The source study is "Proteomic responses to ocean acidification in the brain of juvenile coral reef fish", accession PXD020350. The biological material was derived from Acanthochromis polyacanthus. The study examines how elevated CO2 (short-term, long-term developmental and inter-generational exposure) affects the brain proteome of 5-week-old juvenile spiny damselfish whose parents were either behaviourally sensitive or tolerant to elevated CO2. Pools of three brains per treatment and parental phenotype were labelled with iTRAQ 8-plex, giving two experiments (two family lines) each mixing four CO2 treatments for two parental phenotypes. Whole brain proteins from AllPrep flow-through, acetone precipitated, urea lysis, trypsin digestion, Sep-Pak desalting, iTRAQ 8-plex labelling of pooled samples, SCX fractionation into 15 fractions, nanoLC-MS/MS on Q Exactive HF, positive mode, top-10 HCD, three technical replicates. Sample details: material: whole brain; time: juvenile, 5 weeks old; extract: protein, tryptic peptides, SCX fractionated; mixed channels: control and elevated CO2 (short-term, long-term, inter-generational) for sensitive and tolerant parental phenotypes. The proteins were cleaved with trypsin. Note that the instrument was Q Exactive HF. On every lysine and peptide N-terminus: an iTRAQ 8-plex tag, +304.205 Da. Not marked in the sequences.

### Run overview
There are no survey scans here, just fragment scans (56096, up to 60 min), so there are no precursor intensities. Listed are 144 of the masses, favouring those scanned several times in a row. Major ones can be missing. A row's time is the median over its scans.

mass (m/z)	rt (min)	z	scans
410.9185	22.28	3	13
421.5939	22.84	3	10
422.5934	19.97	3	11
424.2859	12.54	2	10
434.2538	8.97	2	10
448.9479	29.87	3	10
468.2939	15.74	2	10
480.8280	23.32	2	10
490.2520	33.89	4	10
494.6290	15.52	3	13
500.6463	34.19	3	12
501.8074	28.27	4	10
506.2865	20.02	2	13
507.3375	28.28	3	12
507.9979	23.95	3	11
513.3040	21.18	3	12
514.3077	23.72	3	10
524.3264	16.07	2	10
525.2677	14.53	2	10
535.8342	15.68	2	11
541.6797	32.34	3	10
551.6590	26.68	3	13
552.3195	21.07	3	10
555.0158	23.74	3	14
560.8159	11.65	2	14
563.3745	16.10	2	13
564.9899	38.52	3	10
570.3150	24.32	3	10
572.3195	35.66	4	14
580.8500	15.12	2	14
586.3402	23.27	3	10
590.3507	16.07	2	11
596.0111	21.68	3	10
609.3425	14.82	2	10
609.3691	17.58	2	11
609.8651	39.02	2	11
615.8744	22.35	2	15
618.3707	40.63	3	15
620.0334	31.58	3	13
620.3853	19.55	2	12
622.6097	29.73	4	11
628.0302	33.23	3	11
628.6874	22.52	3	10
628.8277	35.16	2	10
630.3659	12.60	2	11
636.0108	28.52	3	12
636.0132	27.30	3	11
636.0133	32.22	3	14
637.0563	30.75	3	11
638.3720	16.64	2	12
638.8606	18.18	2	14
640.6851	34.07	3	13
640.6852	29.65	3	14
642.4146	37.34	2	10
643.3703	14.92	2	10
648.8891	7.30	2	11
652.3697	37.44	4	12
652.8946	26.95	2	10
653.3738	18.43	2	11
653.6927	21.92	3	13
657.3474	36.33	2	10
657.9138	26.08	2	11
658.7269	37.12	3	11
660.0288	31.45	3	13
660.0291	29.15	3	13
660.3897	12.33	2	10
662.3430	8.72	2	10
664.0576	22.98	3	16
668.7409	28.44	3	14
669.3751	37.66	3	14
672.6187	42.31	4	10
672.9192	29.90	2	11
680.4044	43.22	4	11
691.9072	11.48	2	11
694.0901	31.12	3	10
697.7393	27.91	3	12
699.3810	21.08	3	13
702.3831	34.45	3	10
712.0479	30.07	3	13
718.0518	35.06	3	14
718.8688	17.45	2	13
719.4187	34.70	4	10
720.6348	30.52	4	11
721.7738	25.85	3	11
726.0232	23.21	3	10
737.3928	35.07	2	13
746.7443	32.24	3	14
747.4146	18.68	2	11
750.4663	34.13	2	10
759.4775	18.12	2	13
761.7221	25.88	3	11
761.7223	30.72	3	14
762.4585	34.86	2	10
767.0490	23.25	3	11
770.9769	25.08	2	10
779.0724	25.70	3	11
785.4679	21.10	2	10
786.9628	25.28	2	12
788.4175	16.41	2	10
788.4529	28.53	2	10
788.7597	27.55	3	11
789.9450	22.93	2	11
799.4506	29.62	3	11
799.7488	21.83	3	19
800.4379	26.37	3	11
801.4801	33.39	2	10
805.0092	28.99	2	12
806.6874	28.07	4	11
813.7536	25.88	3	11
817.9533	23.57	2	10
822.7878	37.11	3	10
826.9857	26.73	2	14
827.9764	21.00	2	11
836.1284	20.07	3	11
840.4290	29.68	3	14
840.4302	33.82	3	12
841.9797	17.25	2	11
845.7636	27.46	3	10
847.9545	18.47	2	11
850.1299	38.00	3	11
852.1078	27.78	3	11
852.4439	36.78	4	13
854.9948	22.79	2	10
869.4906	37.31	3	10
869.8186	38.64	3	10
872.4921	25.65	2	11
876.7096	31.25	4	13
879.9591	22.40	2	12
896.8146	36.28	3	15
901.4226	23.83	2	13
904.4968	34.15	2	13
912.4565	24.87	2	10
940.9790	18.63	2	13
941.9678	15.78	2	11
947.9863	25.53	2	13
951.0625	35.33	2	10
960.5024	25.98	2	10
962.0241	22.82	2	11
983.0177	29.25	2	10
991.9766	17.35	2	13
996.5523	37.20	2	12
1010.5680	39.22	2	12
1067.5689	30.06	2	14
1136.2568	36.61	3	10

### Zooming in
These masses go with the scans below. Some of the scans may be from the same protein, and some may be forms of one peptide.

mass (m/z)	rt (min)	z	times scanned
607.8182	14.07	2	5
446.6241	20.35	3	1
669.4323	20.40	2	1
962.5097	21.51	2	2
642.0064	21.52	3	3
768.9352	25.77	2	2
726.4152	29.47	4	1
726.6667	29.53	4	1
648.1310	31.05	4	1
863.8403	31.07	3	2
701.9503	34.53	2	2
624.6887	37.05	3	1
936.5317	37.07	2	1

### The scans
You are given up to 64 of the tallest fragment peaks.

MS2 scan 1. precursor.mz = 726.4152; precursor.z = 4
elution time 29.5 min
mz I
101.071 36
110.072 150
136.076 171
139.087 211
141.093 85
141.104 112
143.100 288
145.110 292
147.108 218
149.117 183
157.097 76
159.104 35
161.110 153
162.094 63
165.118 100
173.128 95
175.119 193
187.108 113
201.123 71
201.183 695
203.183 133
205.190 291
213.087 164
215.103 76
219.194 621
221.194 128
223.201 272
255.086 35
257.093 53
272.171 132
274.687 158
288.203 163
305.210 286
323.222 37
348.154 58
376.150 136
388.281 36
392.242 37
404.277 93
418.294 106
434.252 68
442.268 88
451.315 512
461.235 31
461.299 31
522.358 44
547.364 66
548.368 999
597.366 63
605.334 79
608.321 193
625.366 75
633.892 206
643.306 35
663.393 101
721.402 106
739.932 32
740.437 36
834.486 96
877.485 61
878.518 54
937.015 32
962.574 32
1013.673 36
Possible peptides:
- STDILKPDYLATVDVDPK [very strong, 99%]
Peak labels: immonium Y 136.076, y2++ 274.687, tag ion 305.210, internal-PDY 376.150, b1+ 392.242, y1+ 451.315, y2+ 548.368, b3+ 608.321, b6++ 633.892, y3+ 663.393, b4+ 721.402, b8++ 739.932, b8++ iso1 740.437, b5+ 834.486, y5+ 877.485

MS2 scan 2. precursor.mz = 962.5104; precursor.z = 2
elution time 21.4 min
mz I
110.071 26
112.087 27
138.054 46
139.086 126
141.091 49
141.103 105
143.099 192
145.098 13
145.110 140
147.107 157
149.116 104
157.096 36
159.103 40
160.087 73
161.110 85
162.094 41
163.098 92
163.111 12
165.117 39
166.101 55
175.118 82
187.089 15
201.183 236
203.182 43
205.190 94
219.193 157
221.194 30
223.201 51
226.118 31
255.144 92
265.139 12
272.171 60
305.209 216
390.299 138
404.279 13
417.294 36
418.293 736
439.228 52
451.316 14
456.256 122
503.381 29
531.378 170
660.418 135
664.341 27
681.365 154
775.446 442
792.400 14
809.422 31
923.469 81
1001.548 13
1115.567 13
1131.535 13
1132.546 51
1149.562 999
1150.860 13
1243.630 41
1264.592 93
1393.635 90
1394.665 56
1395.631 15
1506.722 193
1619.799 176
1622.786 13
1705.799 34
Possible peptides:
- ILEDPENQPQPSPR [very strong, 99%]
Peak labels: immonium R-NH3 112.087, y1+ 175.118, internal-QP 226.118, y2-NH3+ 255.144, y2+ 272.171, tag ion 305.209, a1+ 390.299, b1+ 418.293, y4-NH3+ 439.228, y4+ 456.256, a2+ 503.381, b2+ 531.378, b3+ 660.418, y6-NH3+ 664.341, y6+ 681.365, b4+ 775.446, y7-NH3+ 792.400, y7+ 809.422, y8+ 923.469, b6+ 1001.548, b7+ 1115.567, y10-H2O+ 1131.535, y10-NH3+ 1132.546, y10+ 1149.562, b8+ 1243.630, y11+ 1264.592, y12+ 1393.635, y13+ 1506.722

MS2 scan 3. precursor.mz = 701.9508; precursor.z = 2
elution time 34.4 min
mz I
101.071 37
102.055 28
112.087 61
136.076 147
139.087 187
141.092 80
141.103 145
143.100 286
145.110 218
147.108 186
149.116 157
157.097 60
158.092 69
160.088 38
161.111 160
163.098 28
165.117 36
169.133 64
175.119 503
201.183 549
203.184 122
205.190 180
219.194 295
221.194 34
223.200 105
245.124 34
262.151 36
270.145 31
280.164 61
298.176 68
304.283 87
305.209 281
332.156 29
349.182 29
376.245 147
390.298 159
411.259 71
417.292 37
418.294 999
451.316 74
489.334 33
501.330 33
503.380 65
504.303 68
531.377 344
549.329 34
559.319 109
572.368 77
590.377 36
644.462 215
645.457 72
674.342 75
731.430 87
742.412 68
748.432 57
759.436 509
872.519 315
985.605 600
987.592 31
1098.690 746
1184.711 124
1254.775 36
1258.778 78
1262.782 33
Possible peptides:
- LILPSLISSR [very strong, 99%]
Peak labels: immonium R-NH3 112.087, y1-NH3+ 158.092, y1+ 175.119, y2-NH3+ 245.124, y2+ 262.151, internal-LPS-H2O 280.164, internal-LPS 298.176, tag ion 305.209, y3-NH3+ 332.156, y3+ 349.182, a1+ 390.298, internal-ILPS 411.259, b1+ 418.294, a2+ 503.380, b2+ 531.377, b3+ 644.462, y7-NH3+ 742.412, y7+ 759.436, y8+ 872.519, y9+ 985.605

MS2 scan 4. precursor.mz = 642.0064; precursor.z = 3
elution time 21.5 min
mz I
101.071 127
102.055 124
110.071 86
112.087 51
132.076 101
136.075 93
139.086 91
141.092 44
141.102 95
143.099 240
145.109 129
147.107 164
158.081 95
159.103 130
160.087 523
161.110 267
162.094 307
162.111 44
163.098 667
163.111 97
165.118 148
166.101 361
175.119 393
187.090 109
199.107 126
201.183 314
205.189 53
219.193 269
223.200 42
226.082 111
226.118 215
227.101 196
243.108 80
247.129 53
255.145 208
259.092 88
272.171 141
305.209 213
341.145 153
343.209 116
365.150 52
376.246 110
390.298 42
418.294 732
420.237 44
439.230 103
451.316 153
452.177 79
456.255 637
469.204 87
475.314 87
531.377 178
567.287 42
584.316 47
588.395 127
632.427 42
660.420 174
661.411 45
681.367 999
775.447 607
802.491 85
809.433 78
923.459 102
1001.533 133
Same neutral mass as scan 2, at another charge and at about the same time. Recurring here: that scan's b4+, b6+, y1+, y2+, y4+, y6+, y7+ and y8+.
Possible peptides:
- ILEDPENQPQPSPR [very strong, 99%]
Peak labels: immonium Q 101.071, immonium E 102.055, immonium R-NH3 112.087, y1+ 175.119, y2-NH3+ 255.145, y2+ 272.171, tag ion 305.209, internal-PEN 341.145, a1+ 390.298, b1+ 418.294, y4-NH3+ 439.230, y4+ 456.255, internal-PENQ 469.204, b2+ 531.377, y5-NH3+ 567.287, y5+ 584.316, a3+ 632.427, b3+ 660.420, y6+ 681.367, b4+ 775.447, y7+ 809.433, y8+ 923.459, b6+ 1001.533

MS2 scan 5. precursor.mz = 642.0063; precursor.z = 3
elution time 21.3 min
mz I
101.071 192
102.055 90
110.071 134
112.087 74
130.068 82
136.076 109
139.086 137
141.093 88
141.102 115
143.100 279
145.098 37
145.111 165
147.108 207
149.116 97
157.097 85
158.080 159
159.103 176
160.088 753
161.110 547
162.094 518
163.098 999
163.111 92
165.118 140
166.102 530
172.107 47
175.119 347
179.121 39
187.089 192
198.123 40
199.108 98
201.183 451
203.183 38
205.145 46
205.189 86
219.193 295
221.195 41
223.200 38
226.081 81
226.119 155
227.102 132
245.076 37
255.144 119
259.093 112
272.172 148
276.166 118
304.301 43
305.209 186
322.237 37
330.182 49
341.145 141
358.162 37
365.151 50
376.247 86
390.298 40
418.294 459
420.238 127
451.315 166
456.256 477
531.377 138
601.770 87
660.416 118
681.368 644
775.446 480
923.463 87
Same precursor as scan 4 and at about the same time. Shared peaks include that scan's b2+, b3+, b4+, y1+, y2+, y4+, y6+ and y8+.
Possible peptides:
- ILEDPENQPQPSPR [very strong, 99%]
Peak labels: immonium Q 101.071, immonium E 102.055, immonium R-NH3 112.087, y1+ 175.119, y2-NH3+ 255.144, y2+ 272.172, tag ion 305.209, internal-PEN 341.145, a1+ 390.298, b1+ 418.294, y4+ 456.256, b2+ 531.377, b3+ 660.416, y6+ 681.368, b4+ 775.446, y8+ 923.463

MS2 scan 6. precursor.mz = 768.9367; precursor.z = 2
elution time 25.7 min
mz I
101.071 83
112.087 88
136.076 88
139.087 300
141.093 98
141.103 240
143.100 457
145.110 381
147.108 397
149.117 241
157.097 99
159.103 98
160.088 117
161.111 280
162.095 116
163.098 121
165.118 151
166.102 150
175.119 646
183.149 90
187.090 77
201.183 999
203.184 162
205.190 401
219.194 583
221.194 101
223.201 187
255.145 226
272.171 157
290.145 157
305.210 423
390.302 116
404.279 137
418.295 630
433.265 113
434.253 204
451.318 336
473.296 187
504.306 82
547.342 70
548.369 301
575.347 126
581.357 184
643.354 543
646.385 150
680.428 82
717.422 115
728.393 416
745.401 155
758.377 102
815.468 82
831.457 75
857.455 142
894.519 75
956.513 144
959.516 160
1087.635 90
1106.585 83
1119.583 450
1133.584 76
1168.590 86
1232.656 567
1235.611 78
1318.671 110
Possible peptides:
- IYVVDVGTNPR [very strong, 99%]
Peak labels: immonium R-NH3 112.087, immonium Y 136.076, y1+ 175.119, y2-NH3+ 255.145, y2+ 272.171, tag ion 305.210, a1+ 390.302, b1+ 418.295, b2+ 581.357, y6+ 643.354, b3+ 680.428, y7+ 758.377, y8+ 857.455, b5+ 894.519, y9+ 956.513, y10+ 1119.583
Likely interfering peptide: QAAAANQFIPLNTNPK (3+, m/z 769.44): y1+ 451.318, b2+ 504.306, y2+ 548.369, b3+ 575.347, b4+ 646.385, b5+ 717.422, b6+ 831.457, b7+ 959.516, y7+ 1087.635, b8+ 1106.585

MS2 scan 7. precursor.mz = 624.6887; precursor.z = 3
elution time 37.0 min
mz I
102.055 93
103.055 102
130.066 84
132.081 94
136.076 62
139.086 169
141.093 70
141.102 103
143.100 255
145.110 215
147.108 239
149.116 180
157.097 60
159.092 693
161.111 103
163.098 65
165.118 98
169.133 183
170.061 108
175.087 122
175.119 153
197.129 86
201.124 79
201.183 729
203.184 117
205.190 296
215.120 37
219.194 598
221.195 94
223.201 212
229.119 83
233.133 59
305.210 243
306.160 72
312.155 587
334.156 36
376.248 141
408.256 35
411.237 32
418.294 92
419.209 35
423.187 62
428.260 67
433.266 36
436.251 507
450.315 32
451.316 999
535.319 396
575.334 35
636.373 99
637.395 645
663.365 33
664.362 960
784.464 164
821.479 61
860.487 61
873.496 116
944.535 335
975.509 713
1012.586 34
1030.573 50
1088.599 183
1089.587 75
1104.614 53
Possible peptides:
- MVEPVDLFWK [very strong, 99%]
Peak labels: immonium E 102.055, immonium W 159.092, internal-PV-CO 169.133, internal-PV 197.129, internal-VE-CO 201.124, internal-VE 229.119, tag ion 305.210, internal-FW-CO 306.160, internal-PVD 312.155, internal-FW 334.156, a1+ 408.256, b1+ 436.251, y1+ 451.316, b2+ 535.319, a3+ 636.373, y2+ 637.395, b3+ 664.362, y3+ 784.464, b5+ 860.487, b6+ 975.509, y5+ 1012.586, b7+ 1088.599

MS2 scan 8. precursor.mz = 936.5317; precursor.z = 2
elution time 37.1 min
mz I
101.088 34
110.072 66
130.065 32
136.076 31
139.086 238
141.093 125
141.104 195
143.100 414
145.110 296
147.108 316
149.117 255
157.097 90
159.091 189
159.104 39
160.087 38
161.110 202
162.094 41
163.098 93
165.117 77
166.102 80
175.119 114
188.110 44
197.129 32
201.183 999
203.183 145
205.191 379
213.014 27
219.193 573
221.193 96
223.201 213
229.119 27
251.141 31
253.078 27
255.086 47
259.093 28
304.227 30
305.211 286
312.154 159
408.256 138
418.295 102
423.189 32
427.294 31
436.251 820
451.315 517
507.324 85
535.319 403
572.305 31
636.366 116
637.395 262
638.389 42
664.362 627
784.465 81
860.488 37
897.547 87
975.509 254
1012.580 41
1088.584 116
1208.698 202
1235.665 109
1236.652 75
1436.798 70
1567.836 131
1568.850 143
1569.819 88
Same neutral mass as scan 7, in a different charge state and at about the same time. Recurring here: that scan's b3+, b5+, b6+, b7+, y1+, y2+, y3+ and y5+.
Possible peptides:
- MVEPVDLFWK [very strong, 99%]
Peak labels: immonium W 159.091, tag ion 305.211, internal-PVD 312.154, a1+ 408.256, b1+ 436.251, y1+ 451.315, a2+ 507.324, b2+ 535.319, internal-PVDLF 572.305, a3+ 636.366, y2+ 637.395, b3+ 664.362, y3+ 784.465, b5+ 860.488, y4+ 897.547, b6+ 975.509, y5+ 1012.580, b7+ 1088.584, y7+ 1208.698, b8+ 1235.665, y9+ 1436.798

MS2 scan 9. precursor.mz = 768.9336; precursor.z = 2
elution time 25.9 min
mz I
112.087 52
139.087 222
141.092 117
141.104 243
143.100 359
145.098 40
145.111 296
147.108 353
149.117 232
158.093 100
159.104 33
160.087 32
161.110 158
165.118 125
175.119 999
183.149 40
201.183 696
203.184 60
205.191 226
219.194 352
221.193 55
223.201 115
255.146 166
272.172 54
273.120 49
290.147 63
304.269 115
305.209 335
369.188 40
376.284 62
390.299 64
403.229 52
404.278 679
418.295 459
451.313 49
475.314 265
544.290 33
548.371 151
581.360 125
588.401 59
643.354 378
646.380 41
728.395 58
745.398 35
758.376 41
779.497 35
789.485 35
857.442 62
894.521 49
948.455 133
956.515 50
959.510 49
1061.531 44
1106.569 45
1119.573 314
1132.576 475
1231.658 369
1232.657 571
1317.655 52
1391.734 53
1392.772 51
Same precursor as scan 6 and at about the same time. Shared peaks include scan 6's b5+, y1+, y2+, y6+, y7+, y8+, y9+ and y10+.
Possible peptides:
- IYVVDVGTNPR [very strong, 99%]
Peak labels: immonium R-NH3 112.087, y1-NH3+ 158.093, y1+ 175.119, y2-NH3+ 255.146, y2+ 272.172, internal-GTN 273.120, y3-NH3+ 369.188, a1+ 390.299, b1+ 418.295, y5+ 544.290, b2+ 581.360, y6+ 643.354, y7+ 758.376, b4+ 779.497, y8+ 857.442, b5+ 894.521, y9+ 956.515, y10+ 1119.573

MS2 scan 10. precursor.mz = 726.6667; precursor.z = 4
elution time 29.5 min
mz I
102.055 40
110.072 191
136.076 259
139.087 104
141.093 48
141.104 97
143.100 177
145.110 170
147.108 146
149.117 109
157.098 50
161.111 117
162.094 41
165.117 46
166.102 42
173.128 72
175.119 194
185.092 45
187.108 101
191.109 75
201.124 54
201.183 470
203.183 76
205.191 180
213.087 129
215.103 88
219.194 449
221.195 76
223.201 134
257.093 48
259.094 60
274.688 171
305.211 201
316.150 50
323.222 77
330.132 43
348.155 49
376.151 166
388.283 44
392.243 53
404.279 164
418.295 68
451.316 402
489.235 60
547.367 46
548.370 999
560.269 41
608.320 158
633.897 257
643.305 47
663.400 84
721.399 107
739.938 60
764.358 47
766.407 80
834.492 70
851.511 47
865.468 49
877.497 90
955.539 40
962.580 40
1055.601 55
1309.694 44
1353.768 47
Possible peptides:
- STDILKPDYLATVDVDPK with an M+1 precursor [very strong, 99%]
Peak labels: immonium Y 136.076, y2++ 274.688, tag ion 305.211, internal-TVD 316.150, internal-PDY 376.151, b1+ 392.243, y1+ 451.316, internal-PDYL 489.235, y2+ 548.370, internal-PDYLA 560.269, b3+ 608.320, b6++ 633.897, y3+ 663.400, b4+ 721.399, b8++ 739.938, b5+ 834.492, y5+ 877.497, b12-NH3++ 955.539

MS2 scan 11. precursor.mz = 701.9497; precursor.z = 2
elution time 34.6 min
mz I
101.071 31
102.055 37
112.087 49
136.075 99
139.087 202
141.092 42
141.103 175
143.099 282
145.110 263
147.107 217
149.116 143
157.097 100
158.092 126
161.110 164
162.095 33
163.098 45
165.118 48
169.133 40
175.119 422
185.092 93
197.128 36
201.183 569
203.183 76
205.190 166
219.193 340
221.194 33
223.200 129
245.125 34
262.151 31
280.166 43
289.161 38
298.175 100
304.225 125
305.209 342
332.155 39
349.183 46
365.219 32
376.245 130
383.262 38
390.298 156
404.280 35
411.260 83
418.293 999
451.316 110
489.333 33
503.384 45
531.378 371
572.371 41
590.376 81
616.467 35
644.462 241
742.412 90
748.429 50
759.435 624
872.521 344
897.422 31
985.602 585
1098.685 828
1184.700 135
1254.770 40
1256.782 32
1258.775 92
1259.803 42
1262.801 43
Same precursor as scan 3 and at about the same time. Shared peaks include scan 3's b2+, b3+, y1+, y2+, y3+, y7+, y8+ and y9+.
Possible peptides:
- LILPSLISSR [very strong, 99%]
Peak labels: immonium R-NH3 112.087, internal-PS-CO 157.097, y1-NH3+ 158.092, y1+ 175.119, internal-PS 185.092, y2-NH3+ 245.125, y2+ 262.151, internal-LPS-H2O 280.166, internal-LPS 298.175, y3-NH3+ 332.155, y3+ 349.183, a1+ 390.298, internal-ILPS 411.260, b1+ 418.293, a2+ 503.384, b2+ 531.378, a3+ 616.467, b3+ 644.462, y7-NH3+ 742.412, y7+ 759.435, y8+ 872.521, y9+ 985.602

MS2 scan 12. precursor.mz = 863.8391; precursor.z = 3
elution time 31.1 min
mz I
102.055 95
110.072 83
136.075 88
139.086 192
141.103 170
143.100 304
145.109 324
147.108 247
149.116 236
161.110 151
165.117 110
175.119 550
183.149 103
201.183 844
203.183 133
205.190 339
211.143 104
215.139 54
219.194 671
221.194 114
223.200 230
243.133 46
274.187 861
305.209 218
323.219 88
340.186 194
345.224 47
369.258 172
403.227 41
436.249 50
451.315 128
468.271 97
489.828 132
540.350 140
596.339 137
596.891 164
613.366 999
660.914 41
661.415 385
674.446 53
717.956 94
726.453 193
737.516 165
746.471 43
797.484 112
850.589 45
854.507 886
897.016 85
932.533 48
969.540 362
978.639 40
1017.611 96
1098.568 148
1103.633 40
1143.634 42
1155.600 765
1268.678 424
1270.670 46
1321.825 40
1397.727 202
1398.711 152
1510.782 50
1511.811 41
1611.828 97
Possible peptides:
- KLQTLELGEDGAIPLEVR [very strong, 99%]
Peak labels: immonium E 102.055, y1+ 175.119, internal-IP-CO 183.149, internal-IP 211.143, internal-TL 215.139, internal-LE 243.133, y2+ 274.187, tag ion 305.209, internal-PLE 340.186, b1++ 369.258, y3+ 403.227, b3++ 489.828, b4++ 540.350, y5-NH3+ 596.339, b5++ 596.891, y5+ 613.366, b6++ 661.415, b7++ 717.956, y6+ 726.453, b1+ 737.516, b8++ 746.471, y7+ 797.484, b2+ 850.589, y8+ 854.507, b11++ 897.016, b12++ 932.533, y9+ 969.540, b3+ 978.639, y10+ 1098.568, y11+ 1155.600, y12+ 1268.678, b6+ 1321.825, y13+ 1397.727, y14+ 1510.782, y15+ 1611.828

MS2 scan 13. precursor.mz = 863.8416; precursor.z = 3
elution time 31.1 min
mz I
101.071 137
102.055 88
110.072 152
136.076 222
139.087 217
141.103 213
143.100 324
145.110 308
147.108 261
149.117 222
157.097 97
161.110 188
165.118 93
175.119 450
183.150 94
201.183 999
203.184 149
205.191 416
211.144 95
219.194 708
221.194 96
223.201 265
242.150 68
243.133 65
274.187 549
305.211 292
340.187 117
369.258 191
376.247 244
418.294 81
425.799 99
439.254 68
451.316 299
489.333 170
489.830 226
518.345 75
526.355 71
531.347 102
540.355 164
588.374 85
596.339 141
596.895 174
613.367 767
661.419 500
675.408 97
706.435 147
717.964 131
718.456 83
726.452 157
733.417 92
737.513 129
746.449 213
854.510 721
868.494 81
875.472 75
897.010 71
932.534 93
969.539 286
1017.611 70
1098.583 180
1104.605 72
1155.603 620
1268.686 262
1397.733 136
Same precursor as scan 12 and at about the same time. Shared peaks include that scan's y5+, y6+, y8+, y9+, y10+, y11+, y12+ and y13+.
Possible peptides:
- KLQTLELGEDGAIPLEVR [very strong, 99%]
Peak labels: immonium Q 101.071, immonium E 102.055, y1+ 175.119, internal-IP-CO 183.150, internal-IP 211.144, internal-LQ 242.150, internal-LE 243.133, y2+ 274.187, tag ion 305.211, internal-PLE 340.187, b1++ 369.258, b2++ 425.799, internal-PLEV 439.254, b3++ 489.830, b4-H2O++ 531.347, b4++ 540.355, y5-NH3+ 596.339, b5++ 596.895, y5+ 613.367, b6++ 661.419, b7++ 717.964, y6+ 726.452, b1+ 737.513, y8+ 854.510, b10++ 868.494, b11++ 897.010, b12++ 932.534, y9+ 969.539, y10+ 1098.583, y11+ 1155.603, y12+ 1268.686, y13+ 1397.733

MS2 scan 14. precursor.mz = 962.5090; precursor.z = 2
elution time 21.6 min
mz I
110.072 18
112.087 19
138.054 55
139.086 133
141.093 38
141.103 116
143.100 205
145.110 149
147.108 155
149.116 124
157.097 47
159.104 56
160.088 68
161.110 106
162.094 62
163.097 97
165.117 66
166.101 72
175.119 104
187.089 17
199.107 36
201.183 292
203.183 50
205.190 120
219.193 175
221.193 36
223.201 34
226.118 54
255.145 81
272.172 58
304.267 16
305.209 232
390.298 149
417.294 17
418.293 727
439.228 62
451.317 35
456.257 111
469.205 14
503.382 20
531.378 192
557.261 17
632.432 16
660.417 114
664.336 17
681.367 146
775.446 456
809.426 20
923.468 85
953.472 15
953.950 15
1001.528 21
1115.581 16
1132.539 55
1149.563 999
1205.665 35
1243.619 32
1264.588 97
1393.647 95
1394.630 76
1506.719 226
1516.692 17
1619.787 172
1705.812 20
Same precursor as scan 2 and at about the same time. The peaks in common include that scan's y4+, y6+, y7+, y8+, y10+, y11+, y12+ and y13+.
Possible peptides:
- ILEDPENQPQPSPR [very strong, 99%]
Peak labels: immonium R-NH3 112.087, y1+ 175.119, internal-QP 226.118, y2-NH3+ 255.145, y2+ 272.172, a1+ 390.298, b1+ 418.293, y4-NH3+ 439.228, y4+ 456.257, internal-PENQ 469.205, a2+ 503.382, b2+ 531.378, a3+ 632.432, b3+ 660.417, y6-NH3+ 664.336, y6+ 681.367, b4+ 775.446, y7+ 809.426, y8+ 923.468, b6+ 1001.528, b7+ 1115.581, y10-NH3+ 1132.539, y10+ 1149.563, y11+ 1264.588, y12+ 1393.647, y13+ 1506.719

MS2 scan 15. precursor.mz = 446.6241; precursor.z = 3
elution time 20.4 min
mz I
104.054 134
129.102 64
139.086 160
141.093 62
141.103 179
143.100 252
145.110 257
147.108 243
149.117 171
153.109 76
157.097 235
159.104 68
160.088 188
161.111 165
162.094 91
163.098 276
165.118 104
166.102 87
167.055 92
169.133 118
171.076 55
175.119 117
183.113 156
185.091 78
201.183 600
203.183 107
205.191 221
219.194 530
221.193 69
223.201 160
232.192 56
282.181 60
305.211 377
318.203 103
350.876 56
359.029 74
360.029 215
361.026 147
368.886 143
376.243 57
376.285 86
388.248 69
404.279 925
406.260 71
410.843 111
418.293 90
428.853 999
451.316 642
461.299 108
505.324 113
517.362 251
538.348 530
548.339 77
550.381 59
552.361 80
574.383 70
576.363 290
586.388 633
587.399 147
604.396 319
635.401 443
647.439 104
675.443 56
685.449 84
Possible peptides:
- VISVPSK [strong, 95%]
Peak labels: tag ion 305.211, y3++ 318.203, a1+ 376.285, b1+ 404.279, y1+ 451.316, b2+ 517.362, y2+ 538.348, b3-H2O+ 586.388, b3+ 604.396, y3+ 635.401, b4-H2O+ 685.449

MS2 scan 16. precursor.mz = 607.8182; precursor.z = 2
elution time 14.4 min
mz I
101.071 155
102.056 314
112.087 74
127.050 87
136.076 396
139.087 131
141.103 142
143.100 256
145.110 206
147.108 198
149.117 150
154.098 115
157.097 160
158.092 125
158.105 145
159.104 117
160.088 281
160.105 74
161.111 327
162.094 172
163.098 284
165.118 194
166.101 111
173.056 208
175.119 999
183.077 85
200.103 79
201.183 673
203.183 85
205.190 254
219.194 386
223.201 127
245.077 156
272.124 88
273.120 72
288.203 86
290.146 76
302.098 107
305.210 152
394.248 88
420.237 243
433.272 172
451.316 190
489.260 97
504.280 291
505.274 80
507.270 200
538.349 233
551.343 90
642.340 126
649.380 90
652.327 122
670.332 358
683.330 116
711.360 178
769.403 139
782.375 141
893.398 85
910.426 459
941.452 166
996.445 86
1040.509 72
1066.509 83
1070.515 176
Possible peptides:
- QYDITDR [strong, 95%]
Peak labels: immonium Q 101.071, immonium R-NH3 112.087, immonium Y 136.076, y1-NH3+ 158.092, y1+ 175.119, y2-NH3+ 273.120, y2+ 290.146, tag ion 305.210, b1+ 433.272, y4+ 504.280, b3+ 711.360, y6+ 782.375, b6+ 1040.509

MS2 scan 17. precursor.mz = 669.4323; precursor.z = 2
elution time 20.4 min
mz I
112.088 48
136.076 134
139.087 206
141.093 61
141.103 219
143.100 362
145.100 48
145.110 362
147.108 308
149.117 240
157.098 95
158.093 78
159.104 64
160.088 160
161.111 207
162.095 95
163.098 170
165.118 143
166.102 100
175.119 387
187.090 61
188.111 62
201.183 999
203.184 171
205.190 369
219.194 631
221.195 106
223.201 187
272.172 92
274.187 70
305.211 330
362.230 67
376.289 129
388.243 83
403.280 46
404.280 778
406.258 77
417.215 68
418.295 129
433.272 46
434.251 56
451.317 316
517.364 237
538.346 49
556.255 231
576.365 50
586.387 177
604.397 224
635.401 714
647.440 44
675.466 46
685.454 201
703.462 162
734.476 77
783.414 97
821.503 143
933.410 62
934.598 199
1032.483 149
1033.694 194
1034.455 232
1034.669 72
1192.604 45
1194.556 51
Same neutral mass as scan 15, at another charge and at about the same time. The peaks in common include scan 15's b1+, b2+, b3+, y1+, y2+ and y3+.
Possible peptides:
- VISVPSK [strong, 95%]
Peak labels: tag ion 305.211, a1+ 376.289, b1+ 404.280, y1+ 451.317, b2+ 517.364, y2+ 538.346, b3-H2O+ 586.387, b3+ 604.397, y3+ 635.401, a4+ 675.466, b4-H2O+ 685.454, b4+ 703.462, y4+ 734.476, y5+ 821.503

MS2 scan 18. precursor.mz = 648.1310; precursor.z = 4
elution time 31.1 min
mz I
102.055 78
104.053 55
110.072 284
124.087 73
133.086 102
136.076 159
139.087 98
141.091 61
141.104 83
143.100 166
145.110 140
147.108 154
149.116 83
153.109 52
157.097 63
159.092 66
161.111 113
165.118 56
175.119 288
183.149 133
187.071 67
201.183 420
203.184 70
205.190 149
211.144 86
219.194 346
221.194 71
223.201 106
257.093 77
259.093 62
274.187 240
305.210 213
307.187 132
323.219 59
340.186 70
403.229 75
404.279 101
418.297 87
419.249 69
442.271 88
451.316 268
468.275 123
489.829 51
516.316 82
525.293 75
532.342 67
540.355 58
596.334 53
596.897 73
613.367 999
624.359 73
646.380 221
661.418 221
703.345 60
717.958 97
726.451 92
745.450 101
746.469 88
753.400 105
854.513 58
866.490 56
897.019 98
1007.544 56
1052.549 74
Same neutral mass as scan 12, at another charge and at about the same time. Shared peaks include that scan's b8++, b11++, y1+, y2+, y3+, y5+, y6+ and y8+.
Possible peptides:
- KLQTLELGEDGAIPLEVR [very strong, 99%]
Peak labels: immonium E 102.055, y1+ 175.119, y2+ 274.187, tag ion 305.210, y5++ 307.187, internal-PLE 340.186, y3+ 403.229, y8-NH3++ 419.249, b3++ 489.829, y4+ 516.316, b4++ 540.355, y5-NH3+ 596.334, b5++ 596.897, y5+ 613.367, b6++ 661.418, b7++ 717.958, y6+ 726.451, b8++ 746.469, y8+ 854.513, b11++ 897.019

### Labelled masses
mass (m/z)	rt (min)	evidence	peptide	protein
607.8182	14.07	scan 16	QYDITDR	Methanethiol oxidase (A0A3Q1FC60)
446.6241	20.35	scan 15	VISVPSK	Methanethiol oxidase (A0A3Q1FC60)
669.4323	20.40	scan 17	VISVPSK	Methanethiol oxidase (A0A3Q1FC60)
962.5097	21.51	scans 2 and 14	ILEDPENQPQPSPR	Methanethiol oxidase (A0A3Q1FC60)
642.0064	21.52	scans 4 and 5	ILEDPENQPQPSPR	Methanethiol oxidase (A0A3Q1FC60)
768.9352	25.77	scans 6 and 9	IYVVDVGTNPR	Methanethiol oxidase (A0A3Q1FC60)
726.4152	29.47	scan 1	STDILKPDYLATVDVDPK	Methanethiol oxidase (A0A3Q1FC60)
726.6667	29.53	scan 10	STDILKPDYLATVDVDPK with an M+1 precursor	Methanethiol oxidase (A0A3Q1FC60)
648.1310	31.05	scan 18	KLQTLELGEDGAIPLEVR	Methanethiol oxidase (A0A3Q1FC60)
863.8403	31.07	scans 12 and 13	KLQTLELGEDGAIPLEVR	Methanethiol oxidase (A0A3Q1FC60)
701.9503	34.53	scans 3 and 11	LILPSLISSR	Methanethiol oxidase (A0A3Q1FC60)
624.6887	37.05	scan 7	MVEPVDLFWK	Methanethiol oxidase (A0A3Q1FC60)
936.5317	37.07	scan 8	MVEPVDLFWK	Methanethiol oxidase (A0A3Q1FC60)

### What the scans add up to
- Scans 1, 2, 3, 4, 5, 6, 7, 8, 9, 10, 11, 12, 13, 14, 15, 16, 17 and 18: 8 peptides of Methanethiol oxidase (A0A3Q1FC60). These scans cover residues 61-78, 120-140, 147-156, 264-281, 317-323, 361-367 and 390-403 of its 499 residues.